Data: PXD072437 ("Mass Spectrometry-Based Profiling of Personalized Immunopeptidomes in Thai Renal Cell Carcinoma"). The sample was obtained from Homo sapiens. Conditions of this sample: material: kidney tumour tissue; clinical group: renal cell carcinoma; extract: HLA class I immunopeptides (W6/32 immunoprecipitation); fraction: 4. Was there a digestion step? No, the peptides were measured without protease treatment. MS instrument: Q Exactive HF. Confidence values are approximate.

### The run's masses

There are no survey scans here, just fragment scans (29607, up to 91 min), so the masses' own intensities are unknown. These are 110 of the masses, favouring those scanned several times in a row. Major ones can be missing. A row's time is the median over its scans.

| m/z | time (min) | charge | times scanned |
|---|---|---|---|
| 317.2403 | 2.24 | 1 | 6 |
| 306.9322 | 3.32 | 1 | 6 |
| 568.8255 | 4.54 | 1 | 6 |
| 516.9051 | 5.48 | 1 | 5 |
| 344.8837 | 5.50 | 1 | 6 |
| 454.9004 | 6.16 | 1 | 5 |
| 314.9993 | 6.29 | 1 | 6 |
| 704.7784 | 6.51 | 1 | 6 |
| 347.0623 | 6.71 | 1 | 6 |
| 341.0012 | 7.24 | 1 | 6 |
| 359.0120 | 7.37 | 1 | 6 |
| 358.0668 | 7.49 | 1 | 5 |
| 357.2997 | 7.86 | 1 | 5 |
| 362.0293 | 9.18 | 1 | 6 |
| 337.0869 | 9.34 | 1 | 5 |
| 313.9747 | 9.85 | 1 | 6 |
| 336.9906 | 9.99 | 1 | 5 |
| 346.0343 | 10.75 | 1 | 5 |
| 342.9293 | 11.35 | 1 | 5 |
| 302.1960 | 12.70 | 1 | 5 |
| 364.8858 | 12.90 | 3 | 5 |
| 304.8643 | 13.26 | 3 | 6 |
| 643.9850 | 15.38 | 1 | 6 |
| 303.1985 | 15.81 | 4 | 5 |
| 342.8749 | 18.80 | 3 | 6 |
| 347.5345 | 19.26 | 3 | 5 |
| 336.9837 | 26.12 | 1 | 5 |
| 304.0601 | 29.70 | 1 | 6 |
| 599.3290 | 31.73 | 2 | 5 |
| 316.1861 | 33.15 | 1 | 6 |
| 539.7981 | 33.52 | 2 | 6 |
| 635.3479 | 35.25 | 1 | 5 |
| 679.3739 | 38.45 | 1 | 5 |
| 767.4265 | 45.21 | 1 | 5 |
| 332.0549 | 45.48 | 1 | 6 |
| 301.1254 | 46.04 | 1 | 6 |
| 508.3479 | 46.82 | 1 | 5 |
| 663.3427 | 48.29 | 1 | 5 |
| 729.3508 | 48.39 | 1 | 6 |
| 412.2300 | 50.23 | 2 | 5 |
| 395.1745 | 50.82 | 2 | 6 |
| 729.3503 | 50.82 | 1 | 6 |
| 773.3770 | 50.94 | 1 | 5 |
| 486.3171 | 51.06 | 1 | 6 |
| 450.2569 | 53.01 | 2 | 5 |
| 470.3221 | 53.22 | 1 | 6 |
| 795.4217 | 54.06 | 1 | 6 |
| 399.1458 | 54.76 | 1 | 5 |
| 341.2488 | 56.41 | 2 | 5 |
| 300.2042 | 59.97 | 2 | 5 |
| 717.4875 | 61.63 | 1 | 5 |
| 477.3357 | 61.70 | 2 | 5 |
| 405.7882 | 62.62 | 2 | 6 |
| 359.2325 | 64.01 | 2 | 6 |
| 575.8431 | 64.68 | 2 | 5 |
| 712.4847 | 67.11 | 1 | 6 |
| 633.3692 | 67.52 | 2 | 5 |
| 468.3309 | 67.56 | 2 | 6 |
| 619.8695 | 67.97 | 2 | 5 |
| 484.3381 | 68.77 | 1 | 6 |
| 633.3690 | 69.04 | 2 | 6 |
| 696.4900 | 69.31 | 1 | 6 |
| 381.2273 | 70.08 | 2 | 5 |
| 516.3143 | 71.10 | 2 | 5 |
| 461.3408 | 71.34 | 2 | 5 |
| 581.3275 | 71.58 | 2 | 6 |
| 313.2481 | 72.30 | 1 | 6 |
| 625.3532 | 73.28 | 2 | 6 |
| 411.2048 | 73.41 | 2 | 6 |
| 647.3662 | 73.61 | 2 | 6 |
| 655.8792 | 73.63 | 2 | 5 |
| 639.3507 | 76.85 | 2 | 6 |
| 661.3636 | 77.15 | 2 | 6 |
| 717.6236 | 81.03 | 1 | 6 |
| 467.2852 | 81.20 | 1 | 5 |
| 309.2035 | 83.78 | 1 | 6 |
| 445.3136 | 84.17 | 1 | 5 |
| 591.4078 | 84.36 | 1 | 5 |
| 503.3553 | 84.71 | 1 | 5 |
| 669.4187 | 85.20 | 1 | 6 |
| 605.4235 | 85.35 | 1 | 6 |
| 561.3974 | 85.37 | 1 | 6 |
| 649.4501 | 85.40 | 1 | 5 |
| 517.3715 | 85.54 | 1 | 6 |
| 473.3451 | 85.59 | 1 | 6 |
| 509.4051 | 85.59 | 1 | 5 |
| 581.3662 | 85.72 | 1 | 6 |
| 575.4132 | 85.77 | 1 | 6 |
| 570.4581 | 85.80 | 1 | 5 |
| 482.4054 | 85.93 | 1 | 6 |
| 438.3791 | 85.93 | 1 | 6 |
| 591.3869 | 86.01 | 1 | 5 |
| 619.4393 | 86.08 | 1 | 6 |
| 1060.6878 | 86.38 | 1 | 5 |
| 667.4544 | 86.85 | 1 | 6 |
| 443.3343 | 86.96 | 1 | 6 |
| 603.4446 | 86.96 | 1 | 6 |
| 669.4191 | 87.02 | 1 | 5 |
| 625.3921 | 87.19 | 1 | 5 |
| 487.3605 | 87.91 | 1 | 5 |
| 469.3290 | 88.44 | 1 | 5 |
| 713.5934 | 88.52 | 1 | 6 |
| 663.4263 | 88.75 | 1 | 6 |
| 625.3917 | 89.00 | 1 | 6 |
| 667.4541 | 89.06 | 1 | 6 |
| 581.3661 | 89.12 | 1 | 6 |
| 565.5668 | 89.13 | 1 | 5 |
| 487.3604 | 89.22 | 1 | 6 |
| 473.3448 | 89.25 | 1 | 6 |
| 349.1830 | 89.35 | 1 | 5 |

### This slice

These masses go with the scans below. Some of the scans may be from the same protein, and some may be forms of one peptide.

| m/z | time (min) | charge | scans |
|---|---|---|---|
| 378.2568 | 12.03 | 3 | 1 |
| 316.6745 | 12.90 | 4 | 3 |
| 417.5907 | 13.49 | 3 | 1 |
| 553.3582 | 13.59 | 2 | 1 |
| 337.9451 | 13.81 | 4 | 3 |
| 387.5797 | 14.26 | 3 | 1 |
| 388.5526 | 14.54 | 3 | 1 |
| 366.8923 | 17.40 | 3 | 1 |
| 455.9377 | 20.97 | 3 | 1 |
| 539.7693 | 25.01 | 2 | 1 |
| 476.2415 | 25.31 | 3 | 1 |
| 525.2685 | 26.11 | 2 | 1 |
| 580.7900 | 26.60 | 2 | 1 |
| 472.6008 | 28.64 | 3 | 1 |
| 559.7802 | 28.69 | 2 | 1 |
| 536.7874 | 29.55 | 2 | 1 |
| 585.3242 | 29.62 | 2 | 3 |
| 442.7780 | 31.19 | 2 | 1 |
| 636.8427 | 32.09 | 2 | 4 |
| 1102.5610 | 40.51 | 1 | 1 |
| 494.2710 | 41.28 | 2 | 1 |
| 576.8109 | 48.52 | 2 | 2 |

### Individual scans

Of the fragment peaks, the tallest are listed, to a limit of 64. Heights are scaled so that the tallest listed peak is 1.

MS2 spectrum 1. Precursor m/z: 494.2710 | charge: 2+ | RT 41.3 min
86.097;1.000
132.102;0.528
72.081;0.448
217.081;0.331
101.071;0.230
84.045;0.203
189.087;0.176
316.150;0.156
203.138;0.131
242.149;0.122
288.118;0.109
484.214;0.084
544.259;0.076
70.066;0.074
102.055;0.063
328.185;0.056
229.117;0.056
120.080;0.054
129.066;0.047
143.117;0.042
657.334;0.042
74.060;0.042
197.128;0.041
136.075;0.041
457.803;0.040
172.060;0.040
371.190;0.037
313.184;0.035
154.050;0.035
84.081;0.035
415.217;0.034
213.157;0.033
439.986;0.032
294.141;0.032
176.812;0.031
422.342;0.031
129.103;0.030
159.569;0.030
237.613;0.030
Ions assigned:
132.102 y1
203.138 y2
217.081 b2
316.150 b3
415.217 b4
544.259 b5
313.184 y3-H2O
189.087 a2
229.117 int(EV)
242.149 int(IQ)
328.185 int(EVV)
371.190 int(EIQ)
72.081 V immonium
84.045 E-H2O immonium
86.097 L/I immonium
101.071 Q immonium
102.055 E immonium
Suggested sequence: SEVVEIQAL
Reliability: 99%
Source protein: HSPB1-associated protein 1 (HSPBAP1, Q96EW2)

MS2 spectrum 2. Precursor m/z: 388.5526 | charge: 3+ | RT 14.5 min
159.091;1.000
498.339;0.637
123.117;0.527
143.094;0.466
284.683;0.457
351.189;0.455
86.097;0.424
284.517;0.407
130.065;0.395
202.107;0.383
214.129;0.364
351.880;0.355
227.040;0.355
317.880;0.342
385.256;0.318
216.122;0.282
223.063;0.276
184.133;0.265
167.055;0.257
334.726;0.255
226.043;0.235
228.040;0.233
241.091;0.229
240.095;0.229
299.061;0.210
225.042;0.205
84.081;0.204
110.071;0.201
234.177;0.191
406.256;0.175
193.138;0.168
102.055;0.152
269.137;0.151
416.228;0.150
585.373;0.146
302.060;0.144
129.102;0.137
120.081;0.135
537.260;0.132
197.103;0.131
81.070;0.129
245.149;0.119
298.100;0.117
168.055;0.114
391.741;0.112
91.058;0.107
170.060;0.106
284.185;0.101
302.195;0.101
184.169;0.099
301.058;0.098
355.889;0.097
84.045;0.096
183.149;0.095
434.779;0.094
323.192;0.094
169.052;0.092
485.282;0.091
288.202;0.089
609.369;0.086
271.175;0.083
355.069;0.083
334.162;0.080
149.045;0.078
Ions assigned:
288.202 y2
498.339 y4
214.129 b2
351.189 b3
269.137 b4++
271.175 y2-NH3
609.369 y5-H2O
197.103 b2-NH3
334.162 b3-NH3
323.192 a3
84.045 E-H2O immonium
86.097 L/I immonium
102.055 E immonium
110.071 H immonium
159.091 W immonium
Suggested sequence: GRHWEPLRL
Reliability: 99%
Source protein: E3 ubiquitin-protein ligase TRIM4 (TRIM4, Q9C037)

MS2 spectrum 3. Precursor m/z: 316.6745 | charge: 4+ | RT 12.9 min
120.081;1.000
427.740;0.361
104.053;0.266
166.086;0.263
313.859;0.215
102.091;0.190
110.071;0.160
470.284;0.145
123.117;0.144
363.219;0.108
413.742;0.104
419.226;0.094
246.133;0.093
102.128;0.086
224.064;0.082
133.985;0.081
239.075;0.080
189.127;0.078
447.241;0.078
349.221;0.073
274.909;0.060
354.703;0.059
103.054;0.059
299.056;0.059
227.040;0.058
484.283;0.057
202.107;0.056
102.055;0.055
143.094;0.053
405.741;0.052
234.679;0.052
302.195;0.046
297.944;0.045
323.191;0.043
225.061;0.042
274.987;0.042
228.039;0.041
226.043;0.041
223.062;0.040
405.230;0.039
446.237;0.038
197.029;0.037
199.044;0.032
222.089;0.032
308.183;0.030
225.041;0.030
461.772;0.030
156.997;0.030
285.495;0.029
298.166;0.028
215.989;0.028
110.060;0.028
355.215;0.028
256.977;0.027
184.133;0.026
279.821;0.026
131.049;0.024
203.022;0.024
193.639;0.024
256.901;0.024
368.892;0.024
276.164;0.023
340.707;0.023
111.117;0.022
Ions assigned:
166.086 y1
363.219 b5++
427.740 b6++
285.495 b6+++
484.283 b7++
323.191 b7+++
354.703 b5-NH3++
419.226 b6-NH3++
102.055 E immonium
104.053 M immonium
110.071 H immonium
120.081 F immonium
Suggested sequence: KRFRHELMF
Reliability: 90%
Source protein: Ubiquitin carboxyl-terminal hydrolase 33 (USP33, Q8TEY7)

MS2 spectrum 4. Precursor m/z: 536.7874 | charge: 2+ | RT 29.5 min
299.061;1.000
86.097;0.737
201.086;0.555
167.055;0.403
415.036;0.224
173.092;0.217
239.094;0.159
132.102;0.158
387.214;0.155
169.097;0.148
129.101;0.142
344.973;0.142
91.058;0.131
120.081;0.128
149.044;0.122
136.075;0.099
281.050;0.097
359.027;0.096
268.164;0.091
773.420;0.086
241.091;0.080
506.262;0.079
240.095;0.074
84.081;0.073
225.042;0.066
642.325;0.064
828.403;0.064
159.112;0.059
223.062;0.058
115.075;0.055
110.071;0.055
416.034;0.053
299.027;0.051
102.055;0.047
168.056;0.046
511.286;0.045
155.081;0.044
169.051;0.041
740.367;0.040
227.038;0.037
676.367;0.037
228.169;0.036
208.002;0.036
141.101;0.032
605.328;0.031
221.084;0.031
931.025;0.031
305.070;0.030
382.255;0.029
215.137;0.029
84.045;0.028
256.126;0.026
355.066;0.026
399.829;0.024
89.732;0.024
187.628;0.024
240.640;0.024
Ions assigned:
132.102 y1
506.262 y4
605.328 y5
676.367 y6
773.420 y7
387.214 y7++
201.086 b2
173.092 a2
268.164 int(VPA)
511.286 int(PAVKD)
642.325 int(PAVKDM)
84.045 E-H2O immonium
84.081 K-NH3 immonium
86.097 L/I immonium
102.055 E immonium
Suggested sequence: AEVPAVKDML
Reliability: 99%
Source protein: T-complex protein 1 subunit theta (CCT8, P50990)

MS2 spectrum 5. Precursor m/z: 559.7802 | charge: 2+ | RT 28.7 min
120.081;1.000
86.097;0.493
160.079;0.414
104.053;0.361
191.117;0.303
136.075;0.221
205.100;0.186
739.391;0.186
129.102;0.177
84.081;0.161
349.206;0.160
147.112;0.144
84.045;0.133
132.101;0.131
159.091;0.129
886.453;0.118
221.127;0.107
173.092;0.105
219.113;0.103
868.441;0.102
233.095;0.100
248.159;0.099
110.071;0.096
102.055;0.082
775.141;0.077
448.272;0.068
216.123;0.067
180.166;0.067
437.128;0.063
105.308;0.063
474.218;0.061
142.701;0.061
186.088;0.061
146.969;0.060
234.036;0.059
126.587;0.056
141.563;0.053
Ions assigned:
147.112 y1
248.159 y2
349.206 y3
448.272 y4
739.391 y7
886.453 y8
233.095 b2
129.102 y1-H2O
868.441 y8-H2O
205.100 a2
84.081 K-NH3 immonium
104.053 M immonium
120.081 F immonium
Suggested sequence: MTFSGFVTTK
Reliability: 99%
Source protein: ER membrane protein complex subunit 3 (EMC3, Q9P0I2)

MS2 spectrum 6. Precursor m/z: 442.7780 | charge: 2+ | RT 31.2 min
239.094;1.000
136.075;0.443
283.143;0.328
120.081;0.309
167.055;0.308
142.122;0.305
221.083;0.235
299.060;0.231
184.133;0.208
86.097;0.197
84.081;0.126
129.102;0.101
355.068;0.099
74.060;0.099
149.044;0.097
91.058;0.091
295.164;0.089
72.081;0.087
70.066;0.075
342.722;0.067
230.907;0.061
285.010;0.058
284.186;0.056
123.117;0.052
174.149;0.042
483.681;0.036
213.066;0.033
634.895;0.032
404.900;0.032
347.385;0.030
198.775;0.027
Ions assigned: none
Suggested sequence: no confident match

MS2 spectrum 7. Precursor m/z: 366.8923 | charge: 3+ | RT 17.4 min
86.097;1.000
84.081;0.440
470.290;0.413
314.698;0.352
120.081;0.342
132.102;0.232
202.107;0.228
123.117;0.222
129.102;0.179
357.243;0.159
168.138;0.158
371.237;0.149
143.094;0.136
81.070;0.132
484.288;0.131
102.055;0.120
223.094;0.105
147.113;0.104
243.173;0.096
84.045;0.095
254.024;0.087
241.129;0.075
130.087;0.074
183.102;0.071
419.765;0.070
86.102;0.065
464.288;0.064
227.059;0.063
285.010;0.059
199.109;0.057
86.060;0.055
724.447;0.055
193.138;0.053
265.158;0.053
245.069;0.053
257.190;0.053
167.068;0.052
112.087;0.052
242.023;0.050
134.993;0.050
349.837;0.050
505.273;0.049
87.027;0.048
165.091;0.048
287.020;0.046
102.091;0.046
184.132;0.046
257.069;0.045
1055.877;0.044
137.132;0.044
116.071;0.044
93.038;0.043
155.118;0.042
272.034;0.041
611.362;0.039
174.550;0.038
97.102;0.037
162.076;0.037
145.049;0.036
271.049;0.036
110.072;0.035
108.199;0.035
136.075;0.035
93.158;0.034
Ions assigned:
132.102 y1
371.237 b3
314.698 b5++
419.765 b7++
484.288 b8++
241.129 b2-NH3
611.362 b5-NH3
724.447 b6-NH3
84.045 E-H2O immonium
86.097 L/I immonium
102.055 E immonium
112.087 R-NH3 immonium
Suggested sequence: TRITRLPEL
Reliability: 98%
Source protein: Glutamyl aminopeptidase (ENPEP, Q07075)

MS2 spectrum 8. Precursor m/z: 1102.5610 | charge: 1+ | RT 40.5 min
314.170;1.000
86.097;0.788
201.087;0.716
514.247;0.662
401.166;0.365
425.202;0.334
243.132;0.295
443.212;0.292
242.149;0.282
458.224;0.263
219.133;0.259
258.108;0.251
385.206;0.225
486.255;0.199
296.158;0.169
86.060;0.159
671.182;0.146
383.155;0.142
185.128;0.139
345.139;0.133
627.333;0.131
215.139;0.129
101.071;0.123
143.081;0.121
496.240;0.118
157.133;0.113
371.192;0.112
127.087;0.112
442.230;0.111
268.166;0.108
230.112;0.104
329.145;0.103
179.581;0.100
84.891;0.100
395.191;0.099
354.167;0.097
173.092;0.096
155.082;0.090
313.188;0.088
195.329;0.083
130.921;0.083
Ions assigned:
219.133 y2
201.087 b2
314.170 b3
443.212 b4
514.247 b5
627.333 b6
458.224 y4-H2O
496.240 b5-H2O
173.092 a2
486.255 a5
157.133 int(AI-CO)
185.128 int(AI)
215.139 int(EI-CO)
230.112 int(QE-CO)
242.149 int(IQ)
243.132 int(EI)
258.108 int(QE)
313.188 int(AIQ)
345.139 int(QES)
371.192 int(IQE)
442.230 int(EAIQ)
86.097 L/I immonium
101.071 Q immonium
Suggested sequence: AEIEAIQESL
Reliability: 95%
Source protein: Insulin-like growth factor-binding protein 4 (IGFBP4, P22692)

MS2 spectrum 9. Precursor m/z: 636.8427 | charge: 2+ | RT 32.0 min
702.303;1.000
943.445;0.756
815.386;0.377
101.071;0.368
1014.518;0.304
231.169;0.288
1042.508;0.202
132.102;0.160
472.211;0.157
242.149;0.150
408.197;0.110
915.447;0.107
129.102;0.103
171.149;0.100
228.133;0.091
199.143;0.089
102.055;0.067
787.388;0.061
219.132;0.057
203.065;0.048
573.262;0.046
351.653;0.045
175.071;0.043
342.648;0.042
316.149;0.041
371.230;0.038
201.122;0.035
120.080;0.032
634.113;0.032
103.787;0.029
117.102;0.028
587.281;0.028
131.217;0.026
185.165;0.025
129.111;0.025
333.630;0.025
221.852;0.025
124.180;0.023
Ions assigned:
132.102 y1
231.169 y2
472.211 b4
573.262 b5
702.303 b6
351.653 b6++
815.386 b7
408.197 b7++
943.445 b8
1042.508 b9
342.648 b6-H2O++
787.388 a7
915.447 a8
1014.518 a9
171.149 int(VV-CO)
199.143 int(VV)
228.133 int(QV)
242.149 int(IQ)
101.071 Q immonium
102.055 E immonium
Suggested sequence: READTEIQVVL
Reliability: 99%
Source protein: Protein amnionless (AMN, Q9BXJ7)

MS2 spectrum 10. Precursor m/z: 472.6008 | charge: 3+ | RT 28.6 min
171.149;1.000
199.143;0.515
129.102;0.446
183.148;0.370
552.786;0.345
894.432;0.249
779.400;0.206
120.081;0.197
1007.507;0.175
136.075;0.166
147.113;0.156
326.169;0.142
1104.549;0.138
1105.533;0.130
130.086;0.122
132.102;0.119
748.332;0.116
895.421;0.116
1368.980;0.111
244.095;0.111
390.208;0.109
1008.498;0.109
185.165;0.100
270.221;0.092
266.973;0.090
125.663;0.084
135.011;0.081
Ions assigned:
147.113 y1
779.400 y6
390.208 y6++
894.432 y7
1007.507 y8
1104.549 y9
552.786 y9++
199.143 b2
129.102 y1-H2O
130.086 y1-NH3
171.149 a2
326.169 int(PLD)
120.081 F immonium
Suggested sequence: VVLPLDERAFEK
Reliability: 99%
Source protein: Programmed cell death protein 4 (PDCD4, Q53EL6)

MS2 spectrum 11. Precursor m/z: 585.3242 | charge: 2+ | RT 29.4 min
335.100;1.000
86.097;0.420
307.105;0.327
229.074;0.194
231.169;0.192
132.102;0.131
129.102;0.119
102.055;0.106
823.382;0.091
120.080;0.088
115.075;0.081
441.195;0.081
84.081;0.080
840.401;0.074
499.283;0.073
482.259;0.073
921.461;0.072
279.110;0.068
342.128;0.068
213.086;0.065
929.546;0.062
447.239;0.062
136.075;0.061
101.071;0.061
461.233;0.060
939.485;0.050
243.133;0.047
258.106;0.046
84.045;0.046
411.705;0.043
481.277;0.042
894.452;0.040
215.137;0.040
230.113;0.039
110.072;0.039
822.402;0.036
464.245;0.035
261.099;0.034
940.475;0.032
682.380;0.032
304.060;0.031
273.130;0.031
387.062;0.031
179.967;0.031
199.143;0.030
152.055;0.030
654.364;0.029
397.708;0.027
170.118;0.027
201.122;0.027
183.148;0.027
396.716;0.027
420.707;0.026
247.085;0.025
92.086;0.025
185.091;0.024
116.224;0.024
Ions assigned:
132.102 y1
231.169 y2
258.106 b2
499.283 b4
840.401 b7
420.707 b7++
939.485 b8
481.277 b4-H2O
482.259 b4-NH3
822.402 b7-H2O
823.382 b7-NH3
411.705 b7-H2O++
921.461 b8-H2O
461.233 b8-H2O++
101.071 a1
230.113 a2
342.128 int(PDE)
441.195 int(PDEV)
84.045 E-H2O immonium
84.081 K-NH3 immonium
86.097 L/I immonium
102.055 E immonium
Suggested sequence: QEKLPDEVVL
Reliability: 99%
Source protein: F-box only protein 11 (FBXO11, Q86XK2)

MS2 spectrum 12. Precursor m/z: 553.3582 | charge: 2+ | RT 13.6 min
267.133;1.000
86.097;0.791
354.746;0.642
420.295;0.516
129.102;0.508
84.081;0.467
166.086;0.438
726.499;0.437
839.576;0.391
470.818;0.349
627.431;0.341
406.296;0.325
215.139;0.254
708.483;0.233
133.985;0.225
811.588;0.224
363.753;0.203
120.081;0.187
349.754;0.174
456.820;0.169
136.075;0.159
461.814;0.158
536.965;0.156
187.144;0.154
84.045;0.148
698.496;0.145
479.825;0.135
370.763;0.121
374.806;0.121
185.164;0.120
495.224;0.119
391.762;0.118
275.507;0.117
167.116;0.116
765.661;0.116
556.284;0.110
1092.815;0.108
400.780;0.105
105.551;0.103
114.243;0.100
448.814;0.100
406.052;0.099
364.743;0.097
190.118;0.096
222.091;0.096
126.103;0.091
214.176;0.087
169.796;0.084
Ions assigned:
166.086 y1
267.133 y2
627.431 b5
726.499 b6
363.753 b6++
839.576 b7
420.295 b7++
470.818 b8++
708.483 b6-H2O
354.746 b6-H2O++
461.814 b8-H2O++
811.588 a7
187.144 int(TL-CO)
215.139 int(TL)
84.081 K-NH3 immonium
86.097 L/I immonium
120.081 F immonium
Suggested sequence: KRTLKVLTF
Reliability: 98%
Source protein: CMP-N-acetylneuraminate-beta-galactosamide-alpha-2,3-sialyltransferase 1 (ST3GAL1, Q11201)

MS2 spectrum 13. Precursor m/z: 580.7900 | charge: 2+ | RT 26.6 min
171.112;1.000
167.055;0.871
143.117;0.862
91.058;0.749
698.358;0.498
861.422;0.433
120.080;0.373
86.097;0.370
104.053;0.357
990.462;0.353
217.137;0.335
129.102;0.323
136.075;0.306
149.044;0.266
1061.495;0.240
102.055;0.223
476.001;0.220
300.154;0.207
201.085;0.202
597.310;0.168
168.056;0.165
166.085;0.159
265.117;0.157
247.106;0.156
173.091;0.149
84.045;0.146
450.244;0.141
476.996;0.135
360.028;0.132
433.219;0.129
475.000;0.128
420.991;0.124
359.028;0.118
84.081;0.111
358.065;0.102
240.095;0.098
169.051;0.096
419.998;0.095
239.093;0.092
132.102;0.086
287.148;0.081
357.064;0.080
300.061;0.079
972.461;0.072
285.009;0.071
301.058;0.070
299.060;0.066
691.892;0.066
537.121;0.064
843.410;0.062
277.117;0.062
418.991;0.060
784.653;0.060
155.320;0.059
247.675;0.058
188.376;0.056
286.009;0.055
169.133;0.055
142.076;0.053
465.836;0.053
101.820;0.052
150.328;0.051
Ions assigned:
166.085 y1
450.244 y3
597.310 y4
698.358 y5
861.422 y6
990.462 y7
1061.495 y8
171.112 b2
300.154 b3
277.117 y2-NH3
433.219 y3-NH3
843.410 y6-H2O
972.461 y7-H2O
143.117 a2
173.091 int(AE-CO)
201.085 int(AE)
247.106 int(YT-H2O)
265.117 int(YT)
84.045 E-H2O immonium
102.055 E immonium
120.080 F immonium
136.075 Y immonium
Suggested sequence: VAEYTFRQF
Reliability: 99%
Source protein: N-acylglucosamine 2-epimerase (RENBP, P51606)

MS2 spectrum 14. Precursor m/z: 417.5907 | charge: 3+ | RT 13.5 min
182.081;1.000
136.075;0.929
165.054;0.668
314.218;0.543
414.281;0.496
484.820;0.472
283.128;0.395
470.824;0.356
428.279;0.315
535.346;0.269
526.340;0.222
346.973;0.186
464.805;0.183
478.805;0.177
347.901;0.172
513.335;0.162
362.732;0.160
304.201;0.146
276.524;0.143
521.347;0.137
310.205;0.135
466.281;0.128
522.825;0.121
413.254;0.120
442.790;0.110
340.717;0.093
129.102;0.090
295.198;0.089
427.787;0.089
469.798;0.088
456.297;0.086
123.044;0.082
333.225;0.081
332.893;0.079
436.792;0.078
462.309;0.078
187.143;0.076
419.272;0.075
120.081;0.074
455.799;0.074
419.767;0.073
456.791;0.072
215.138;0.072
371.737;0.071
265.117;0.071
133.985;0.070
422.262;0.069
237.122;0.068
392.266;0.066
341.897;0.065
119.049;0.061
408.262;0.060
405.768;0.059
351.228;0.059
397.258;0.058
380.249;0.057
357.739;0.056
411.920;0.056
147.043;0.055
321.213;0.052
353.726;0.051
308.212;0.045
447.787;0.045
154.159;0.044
Ions assigned:
182.081 y1
283.128 y2
321.213 b5++
371.737 b6++
428.279 b7++
484.820 b8++
535.346 b9++
265.117 y2-H2O
295.198 b2-H2O
362.732 b6-H2O++
419.272 b7-H2O++
419.767 b7-NH3++
526.340 b9-H2O++
187.143 int(TI-CO)
215.138 int(TI)
136.075 Y immonium
Suggested sequence: RRSLKTILTY
Reliability: 99%
Source protein: Dedicator of cytokinesis protein 6 (DOCK6, Q96HP0) (or a close relative)

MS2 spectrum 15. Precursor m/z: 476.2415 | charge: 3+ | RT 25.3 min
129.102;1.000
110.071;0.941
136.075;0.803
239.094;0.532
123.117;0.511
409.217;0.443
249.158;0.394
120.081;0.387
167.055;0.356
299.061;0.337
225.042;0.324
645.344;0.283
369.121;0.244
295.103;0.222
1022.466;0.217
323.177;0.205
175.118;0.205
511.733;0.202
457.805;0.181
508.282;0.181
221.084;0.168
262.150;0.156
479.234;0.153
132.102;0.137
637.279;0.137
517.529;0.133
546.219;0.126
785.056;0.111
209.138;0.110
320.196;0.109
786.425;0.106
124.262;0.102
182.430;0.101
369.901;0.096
Ions assigned:
175.118 y1
262.150 y2
409.217 y3
508.282 y4
645.344 y5
323.177 y5++
1022.466 y8
511.733 y8++
110.071 H immonium
120.081 F immonium
136.075 Y immonium
Suggested sequence: KYIDFDHVFSR
Reliability: 99%
Source protein: Protein cramped-like (CRAMP1, Q96RY5)

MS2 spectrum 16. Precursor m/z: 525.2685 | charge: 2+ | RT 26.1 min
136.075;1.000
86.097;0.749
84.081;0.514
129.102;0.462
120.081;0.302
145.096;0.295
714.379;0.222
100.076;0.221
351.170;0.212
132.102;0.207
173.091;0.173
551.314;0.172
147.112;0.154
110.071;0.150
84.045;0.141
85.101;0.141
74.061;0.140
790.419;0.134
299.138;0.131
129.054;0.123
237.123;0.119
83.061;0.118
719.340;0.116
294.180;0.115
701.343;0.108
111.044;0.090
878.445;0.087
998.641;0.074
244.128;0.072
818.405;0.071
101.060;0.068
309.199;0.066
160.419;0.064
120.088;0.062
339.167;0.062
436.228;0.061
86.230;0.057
Ions assigned:
147.112 y1
294.180 y2
551.314 y5
714.379 y6
173.091 b2
129.102 y1-H2O
145.096 a2
74.061 T immonium
84.081 K-NH3 immonium
86.097 L/I immonium
120.081 F immonium
136.075 Y immonium
Suggested sequence: ATYYGSLFK
Reliability: 99%
Source protein: Ribosomal oxygenase 2 (RIOX2, Q8IUF8)

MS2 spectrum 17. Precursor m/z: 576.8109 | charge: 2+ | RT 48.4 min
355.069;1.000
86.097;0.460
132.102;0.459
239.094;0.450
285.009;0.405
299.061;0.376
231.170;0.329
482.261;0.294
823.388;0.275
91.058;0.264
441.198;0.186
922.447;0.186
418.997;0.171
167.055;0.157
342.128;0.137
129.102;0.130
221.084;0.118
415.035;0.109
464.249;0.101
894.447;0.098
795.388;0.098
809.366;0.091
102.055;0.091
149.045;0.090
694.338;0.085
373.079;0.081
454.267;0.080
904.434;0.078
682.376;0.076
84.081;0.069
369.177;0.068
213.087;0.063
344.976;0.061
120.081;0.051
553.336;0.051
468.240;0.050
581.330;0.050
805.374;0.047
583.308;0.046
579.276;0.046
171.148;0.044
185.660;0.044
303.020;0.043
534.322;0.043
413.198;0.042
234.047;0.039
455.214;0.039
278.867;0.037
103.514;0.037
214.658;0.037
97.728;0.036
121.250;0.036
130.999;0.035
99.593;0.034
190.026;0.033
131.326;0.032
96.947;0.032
Compared with scan 11, this peptide measures about 17.03 Da lighter. The peaks in common include scan 11's y1 and y2. Shifted by that mass: that scan's b4 to 482.261, b7 to 823.388, b8 to 922.447.
Ions assigned:
132.102 y1
231.170 y2
369.177 b3
482.261 b4
694.338 b6
823.388 b7
922.447 b8
464.249 b4-H2O
805.374 b7-H2O
904.434 b8-H2O
213.087 a2
454.267 a4
795.388 a7
342.128 int(PDE)
441.198 int(PDEV)
455.214 int(LPDE)
84.081 K-NH3 immonium
86.097 L/I immonium
102.055 E immonium
Suggested sequence: (pyro)-QEKLPDEVVL
Reliability: 99%
Source protein: F-box only protein 11 (FBXO11, Q86XK2)

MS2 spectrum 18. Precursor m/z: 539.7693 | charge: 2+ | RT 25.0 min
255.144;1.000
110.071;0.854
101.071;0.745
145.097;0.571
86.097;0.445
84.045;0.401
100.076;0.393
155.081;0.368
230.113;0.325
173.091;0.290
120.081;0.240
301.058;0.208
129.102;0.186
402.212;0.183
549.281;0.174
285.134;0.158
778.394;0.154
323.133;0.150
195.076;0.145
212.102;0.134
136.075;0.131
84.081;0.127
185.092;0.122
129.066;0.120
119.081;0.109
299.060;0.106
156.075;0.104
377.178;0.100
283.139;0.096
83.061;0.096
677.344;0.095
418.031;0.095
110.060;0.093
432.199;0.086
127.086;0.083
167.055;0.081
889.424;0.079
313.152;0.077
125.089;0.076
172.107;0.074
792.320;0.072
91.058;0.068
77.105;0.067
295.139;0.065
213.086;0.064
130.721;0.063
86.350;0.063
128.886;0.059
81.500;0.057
Ions assigned:
255.144 y2
402.212 y3
549.281 y4
677.344 y5
778.394 y6
173.091 b2
100.076 y1-H2O
889.424 y7-NH3
155.081 b2-H2O
283.139 b3-H2O
145.097 a2
212.102 int(TQ-H2O)
230.113 int(TQ)
285.134 int(FH)
432.199 int(FFH)
84.045 Q-NH3 immonium
101.071 Q immonium
110.071 H immonium
120.081 F immonium
Suggested sequence: ATQTQFFHV
Reliability: 99%
Source protein: Pyrin and HIN domain-containing protein 1 (PYHIN1, Q6K0P9) (or a close relative)

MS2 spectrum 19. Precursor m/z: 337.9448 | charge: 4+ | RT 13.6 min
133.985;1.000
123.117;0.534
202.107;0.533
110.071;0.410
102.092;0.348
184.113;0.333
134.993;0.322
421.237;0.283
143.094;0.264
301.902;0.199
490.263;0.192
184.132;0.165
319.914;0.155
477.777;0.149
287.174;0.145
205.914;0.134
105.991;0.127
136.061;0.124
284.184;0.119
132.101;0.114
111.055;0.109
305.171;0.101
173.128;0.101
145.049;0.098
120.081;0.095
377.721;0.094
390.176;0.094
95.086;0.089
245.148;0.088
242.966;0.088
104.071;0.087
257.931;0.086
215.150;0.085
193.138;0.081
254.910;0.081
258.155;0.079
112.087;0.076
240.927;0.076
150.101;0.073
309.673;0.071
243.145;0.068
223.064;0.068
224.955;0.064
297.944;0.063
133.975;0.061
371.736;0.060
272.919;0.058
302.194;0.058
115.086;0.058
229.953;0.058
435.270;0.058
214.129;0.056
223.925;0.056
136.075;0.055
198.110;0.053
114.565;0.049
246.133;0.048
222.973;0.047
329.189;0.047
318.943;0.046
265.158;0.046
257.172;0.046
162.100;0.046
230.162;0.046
Ions assigned:
132.101 y1
435.270 y3
377.721 y5++
477.777 y7++
258.155 b2
198.110 b3++
230.162 a2
110.071 H immonium
112.087 R-NH3 immonium
120.081 F immonium
136.075 Y immonium
Suggested sequence: RTHSLRYFRL
Reliability: 90%
Source protein: Major histocompatibility complex class I-related protein 1 (MR1, Q95460)

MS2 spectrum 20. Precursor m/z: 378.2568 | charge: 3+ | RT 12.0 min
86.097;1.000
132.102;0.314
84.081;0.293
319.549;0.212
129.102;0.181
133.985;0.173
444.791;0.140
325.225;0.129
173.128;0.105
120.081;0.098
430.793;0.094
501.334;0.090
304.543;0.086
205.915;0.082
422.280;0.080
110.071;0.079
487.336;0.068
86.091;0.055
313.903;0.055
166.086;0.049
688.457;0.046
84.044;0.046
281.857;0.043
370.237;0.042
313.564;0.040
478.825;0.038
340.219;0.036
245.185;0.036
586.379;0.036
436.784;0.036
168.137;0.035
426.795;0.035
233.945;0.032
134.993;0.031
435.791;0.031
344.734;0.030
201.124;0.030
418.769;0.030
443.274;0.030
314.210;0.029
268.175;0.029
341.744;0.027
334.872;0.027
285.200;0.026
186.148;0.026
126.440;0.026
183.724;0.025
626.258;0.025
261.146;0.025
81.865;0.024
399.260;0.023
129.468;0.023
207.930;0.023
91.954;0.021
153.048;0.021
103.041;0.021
Ions assigned:
132.102 y1
245.185 y2
285.200 b2
688.457 b5
344.734 b5++
444.791 b7++
501.334 b8++
268.175 b2-NH3
435.791 b7-H2O++
173.128 int(SL-CO)
201.124 int(SL)
84.081 K-NH3 immonium
86.097 L/I immonium
120.081 F immonium
Suggested sequence: KRKFKSLLL
Reliability: 98%
Source protein: Two pore channel protein 1 (TPCN1, Q9ULQ1)

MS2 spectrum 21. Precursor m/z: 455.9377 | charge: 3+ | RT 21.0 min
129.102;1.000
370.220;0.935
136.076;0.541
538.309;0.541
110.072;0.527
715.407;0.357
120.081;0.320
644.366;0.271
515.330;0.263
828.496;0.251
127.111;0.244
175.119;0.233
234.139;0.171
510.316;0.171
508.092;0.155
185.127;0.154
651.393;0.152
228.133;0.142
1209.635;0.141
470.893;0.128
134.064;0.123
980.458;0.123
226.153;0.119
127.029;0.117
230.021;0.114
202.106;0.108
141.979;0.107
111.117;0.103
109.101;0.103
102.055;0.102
Ions assigned:
175.119 y1
515.330 y4
644.366 y5
715.407 y6
828.496 y7
370.220 b3
234.139 b4++
538.309 b5
651.393 b6
120.081 b2-NH3++
510.316 a5
185.127 int(AL)
228.133 int(LN)
102.055 E immonium
Suggested sequence: RVNPALAELNLR
Reliability: 99%
Source protein: Ribonuclease inhibitor (RNH1, P13489)

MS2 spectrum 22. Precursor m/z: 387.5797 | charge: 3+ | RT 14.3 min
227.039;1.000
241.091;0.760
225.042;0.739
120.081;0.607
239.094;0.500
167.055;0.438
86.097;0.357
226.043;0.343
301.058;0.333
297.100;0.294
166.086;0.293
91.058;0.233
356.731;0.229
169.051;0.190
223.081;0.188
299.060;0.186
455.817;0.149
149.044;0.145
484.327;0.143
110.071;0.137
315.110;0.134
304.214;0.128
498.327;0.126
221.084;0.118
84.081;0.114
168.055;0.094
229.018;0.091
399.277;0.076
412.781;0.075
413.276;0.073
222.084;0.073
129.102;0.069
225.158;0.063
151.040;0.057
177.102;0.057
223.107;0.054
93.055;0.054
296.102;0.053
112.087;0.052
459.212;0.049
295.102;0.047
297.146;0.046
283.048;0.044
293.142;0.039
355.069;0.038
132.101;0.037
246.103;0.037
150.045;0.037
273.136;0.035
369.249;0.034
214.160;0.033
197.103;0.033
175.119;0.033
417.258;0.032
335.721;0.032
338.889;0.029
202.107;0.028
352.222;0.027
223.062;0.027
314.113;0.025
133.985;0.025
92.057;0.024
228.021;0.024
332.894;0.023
Ions assigned:
166.086 y1
223.107 y2
356.731 b6++
413.276 b7++
498.327 b9++
197.103 b2-NH3
84.081 K-NH3 immonium
86.097 L/I immonium
112.087 R-NH3 immonium
120.081 F immonium
Suggested sequence: GRKITRIIGF
Reliability: 90%
Source protein: Actin filament-associated protein 1-like 1 (AFAP1L1, Q8TED9)

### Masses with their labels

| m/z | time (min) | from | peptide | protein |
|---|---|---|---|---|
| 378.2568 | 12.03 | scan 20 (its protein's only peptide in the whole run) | KRKFKSLLL | TPCN1 (rests on one peptide) |
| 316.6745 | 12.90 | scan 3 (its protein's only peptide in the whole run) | KRFRHELMF | USP33 (rests on one peptide) |
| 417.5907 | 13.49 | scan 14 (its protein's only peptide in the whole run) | RRSLKTILTY | DOCK6 (or a close relative) (rests on one peptide) |
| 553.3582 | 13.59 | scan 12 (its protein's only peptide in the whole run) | KRTLKVLTF | ST3GAL1 (rests on one peptide) |
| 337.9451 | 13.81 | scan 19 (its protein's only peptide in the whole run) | RTHSLRYFRL | MR1 (rests on one peptide) |
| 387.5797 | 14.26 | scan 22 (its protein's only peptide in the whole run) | GRKITRIIGF | AFAP1L1 (rests on one peptide) |
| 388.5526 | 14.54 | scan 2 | GRHWEPLRL | TRIM4 |
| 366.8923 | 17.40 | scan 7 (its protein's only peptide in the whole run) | TRITRLPEL | ENPEP (rests on one peptide) |
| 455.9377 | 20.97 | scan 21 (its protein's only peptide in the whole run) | RVNPALAELNLR | RNH1 (rests on one peptide) |
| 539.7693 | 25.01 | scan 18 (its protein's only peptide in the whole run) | ATQTQFFHV | PYHIN1 (or a close relative) (rests on one peptide) |
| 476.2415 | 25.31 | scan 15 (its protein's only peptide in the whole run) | KYIDFDHVFSR | CRAMP1 (rests on one peptide) |
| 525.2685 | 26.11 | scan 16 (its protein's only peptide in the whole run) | ATYYGSLFK | RIOX2 (rests on one peptide) |
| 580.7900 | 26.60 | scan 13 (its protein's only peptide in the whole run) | VAEYTFRQF | RENBP (rests on one peptide) |
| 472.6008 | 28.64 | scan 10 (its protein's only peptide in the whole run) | VVLPLDERAFEK | PDCD4 (rests on one peptide) |
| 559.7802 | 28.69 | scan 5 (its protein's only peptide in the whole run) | MTFSGFVTTK | EMC3 (rests on one peptide) |
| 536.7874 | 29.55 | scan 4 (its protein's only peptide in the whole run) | AEVPAVKDML | CCT8 (rests on one peptide) |
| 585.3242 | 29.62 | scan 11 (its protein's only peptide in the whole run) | QEKLPDEVVL | FBXO11 (rests on one peptide) |
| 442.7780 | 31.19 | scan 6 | unknown | - |
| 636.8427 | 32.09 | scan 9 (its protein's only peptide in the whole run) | READTEIQVVL | AMN (rests on one peptide) |
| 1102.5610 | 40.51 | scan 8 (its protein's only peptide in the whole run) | AEIEAIQESL | IGFBP4 (rests on one peptide) |
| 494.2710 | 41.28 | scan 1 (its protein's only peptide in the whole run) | SEVVEIQAL | HSPBAP1 (rests on one peptide) |
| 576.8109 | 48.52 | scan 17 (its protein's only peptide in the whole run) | (pyro)-QEKLPDEVVL | FBXO11 (rests on one peptide) |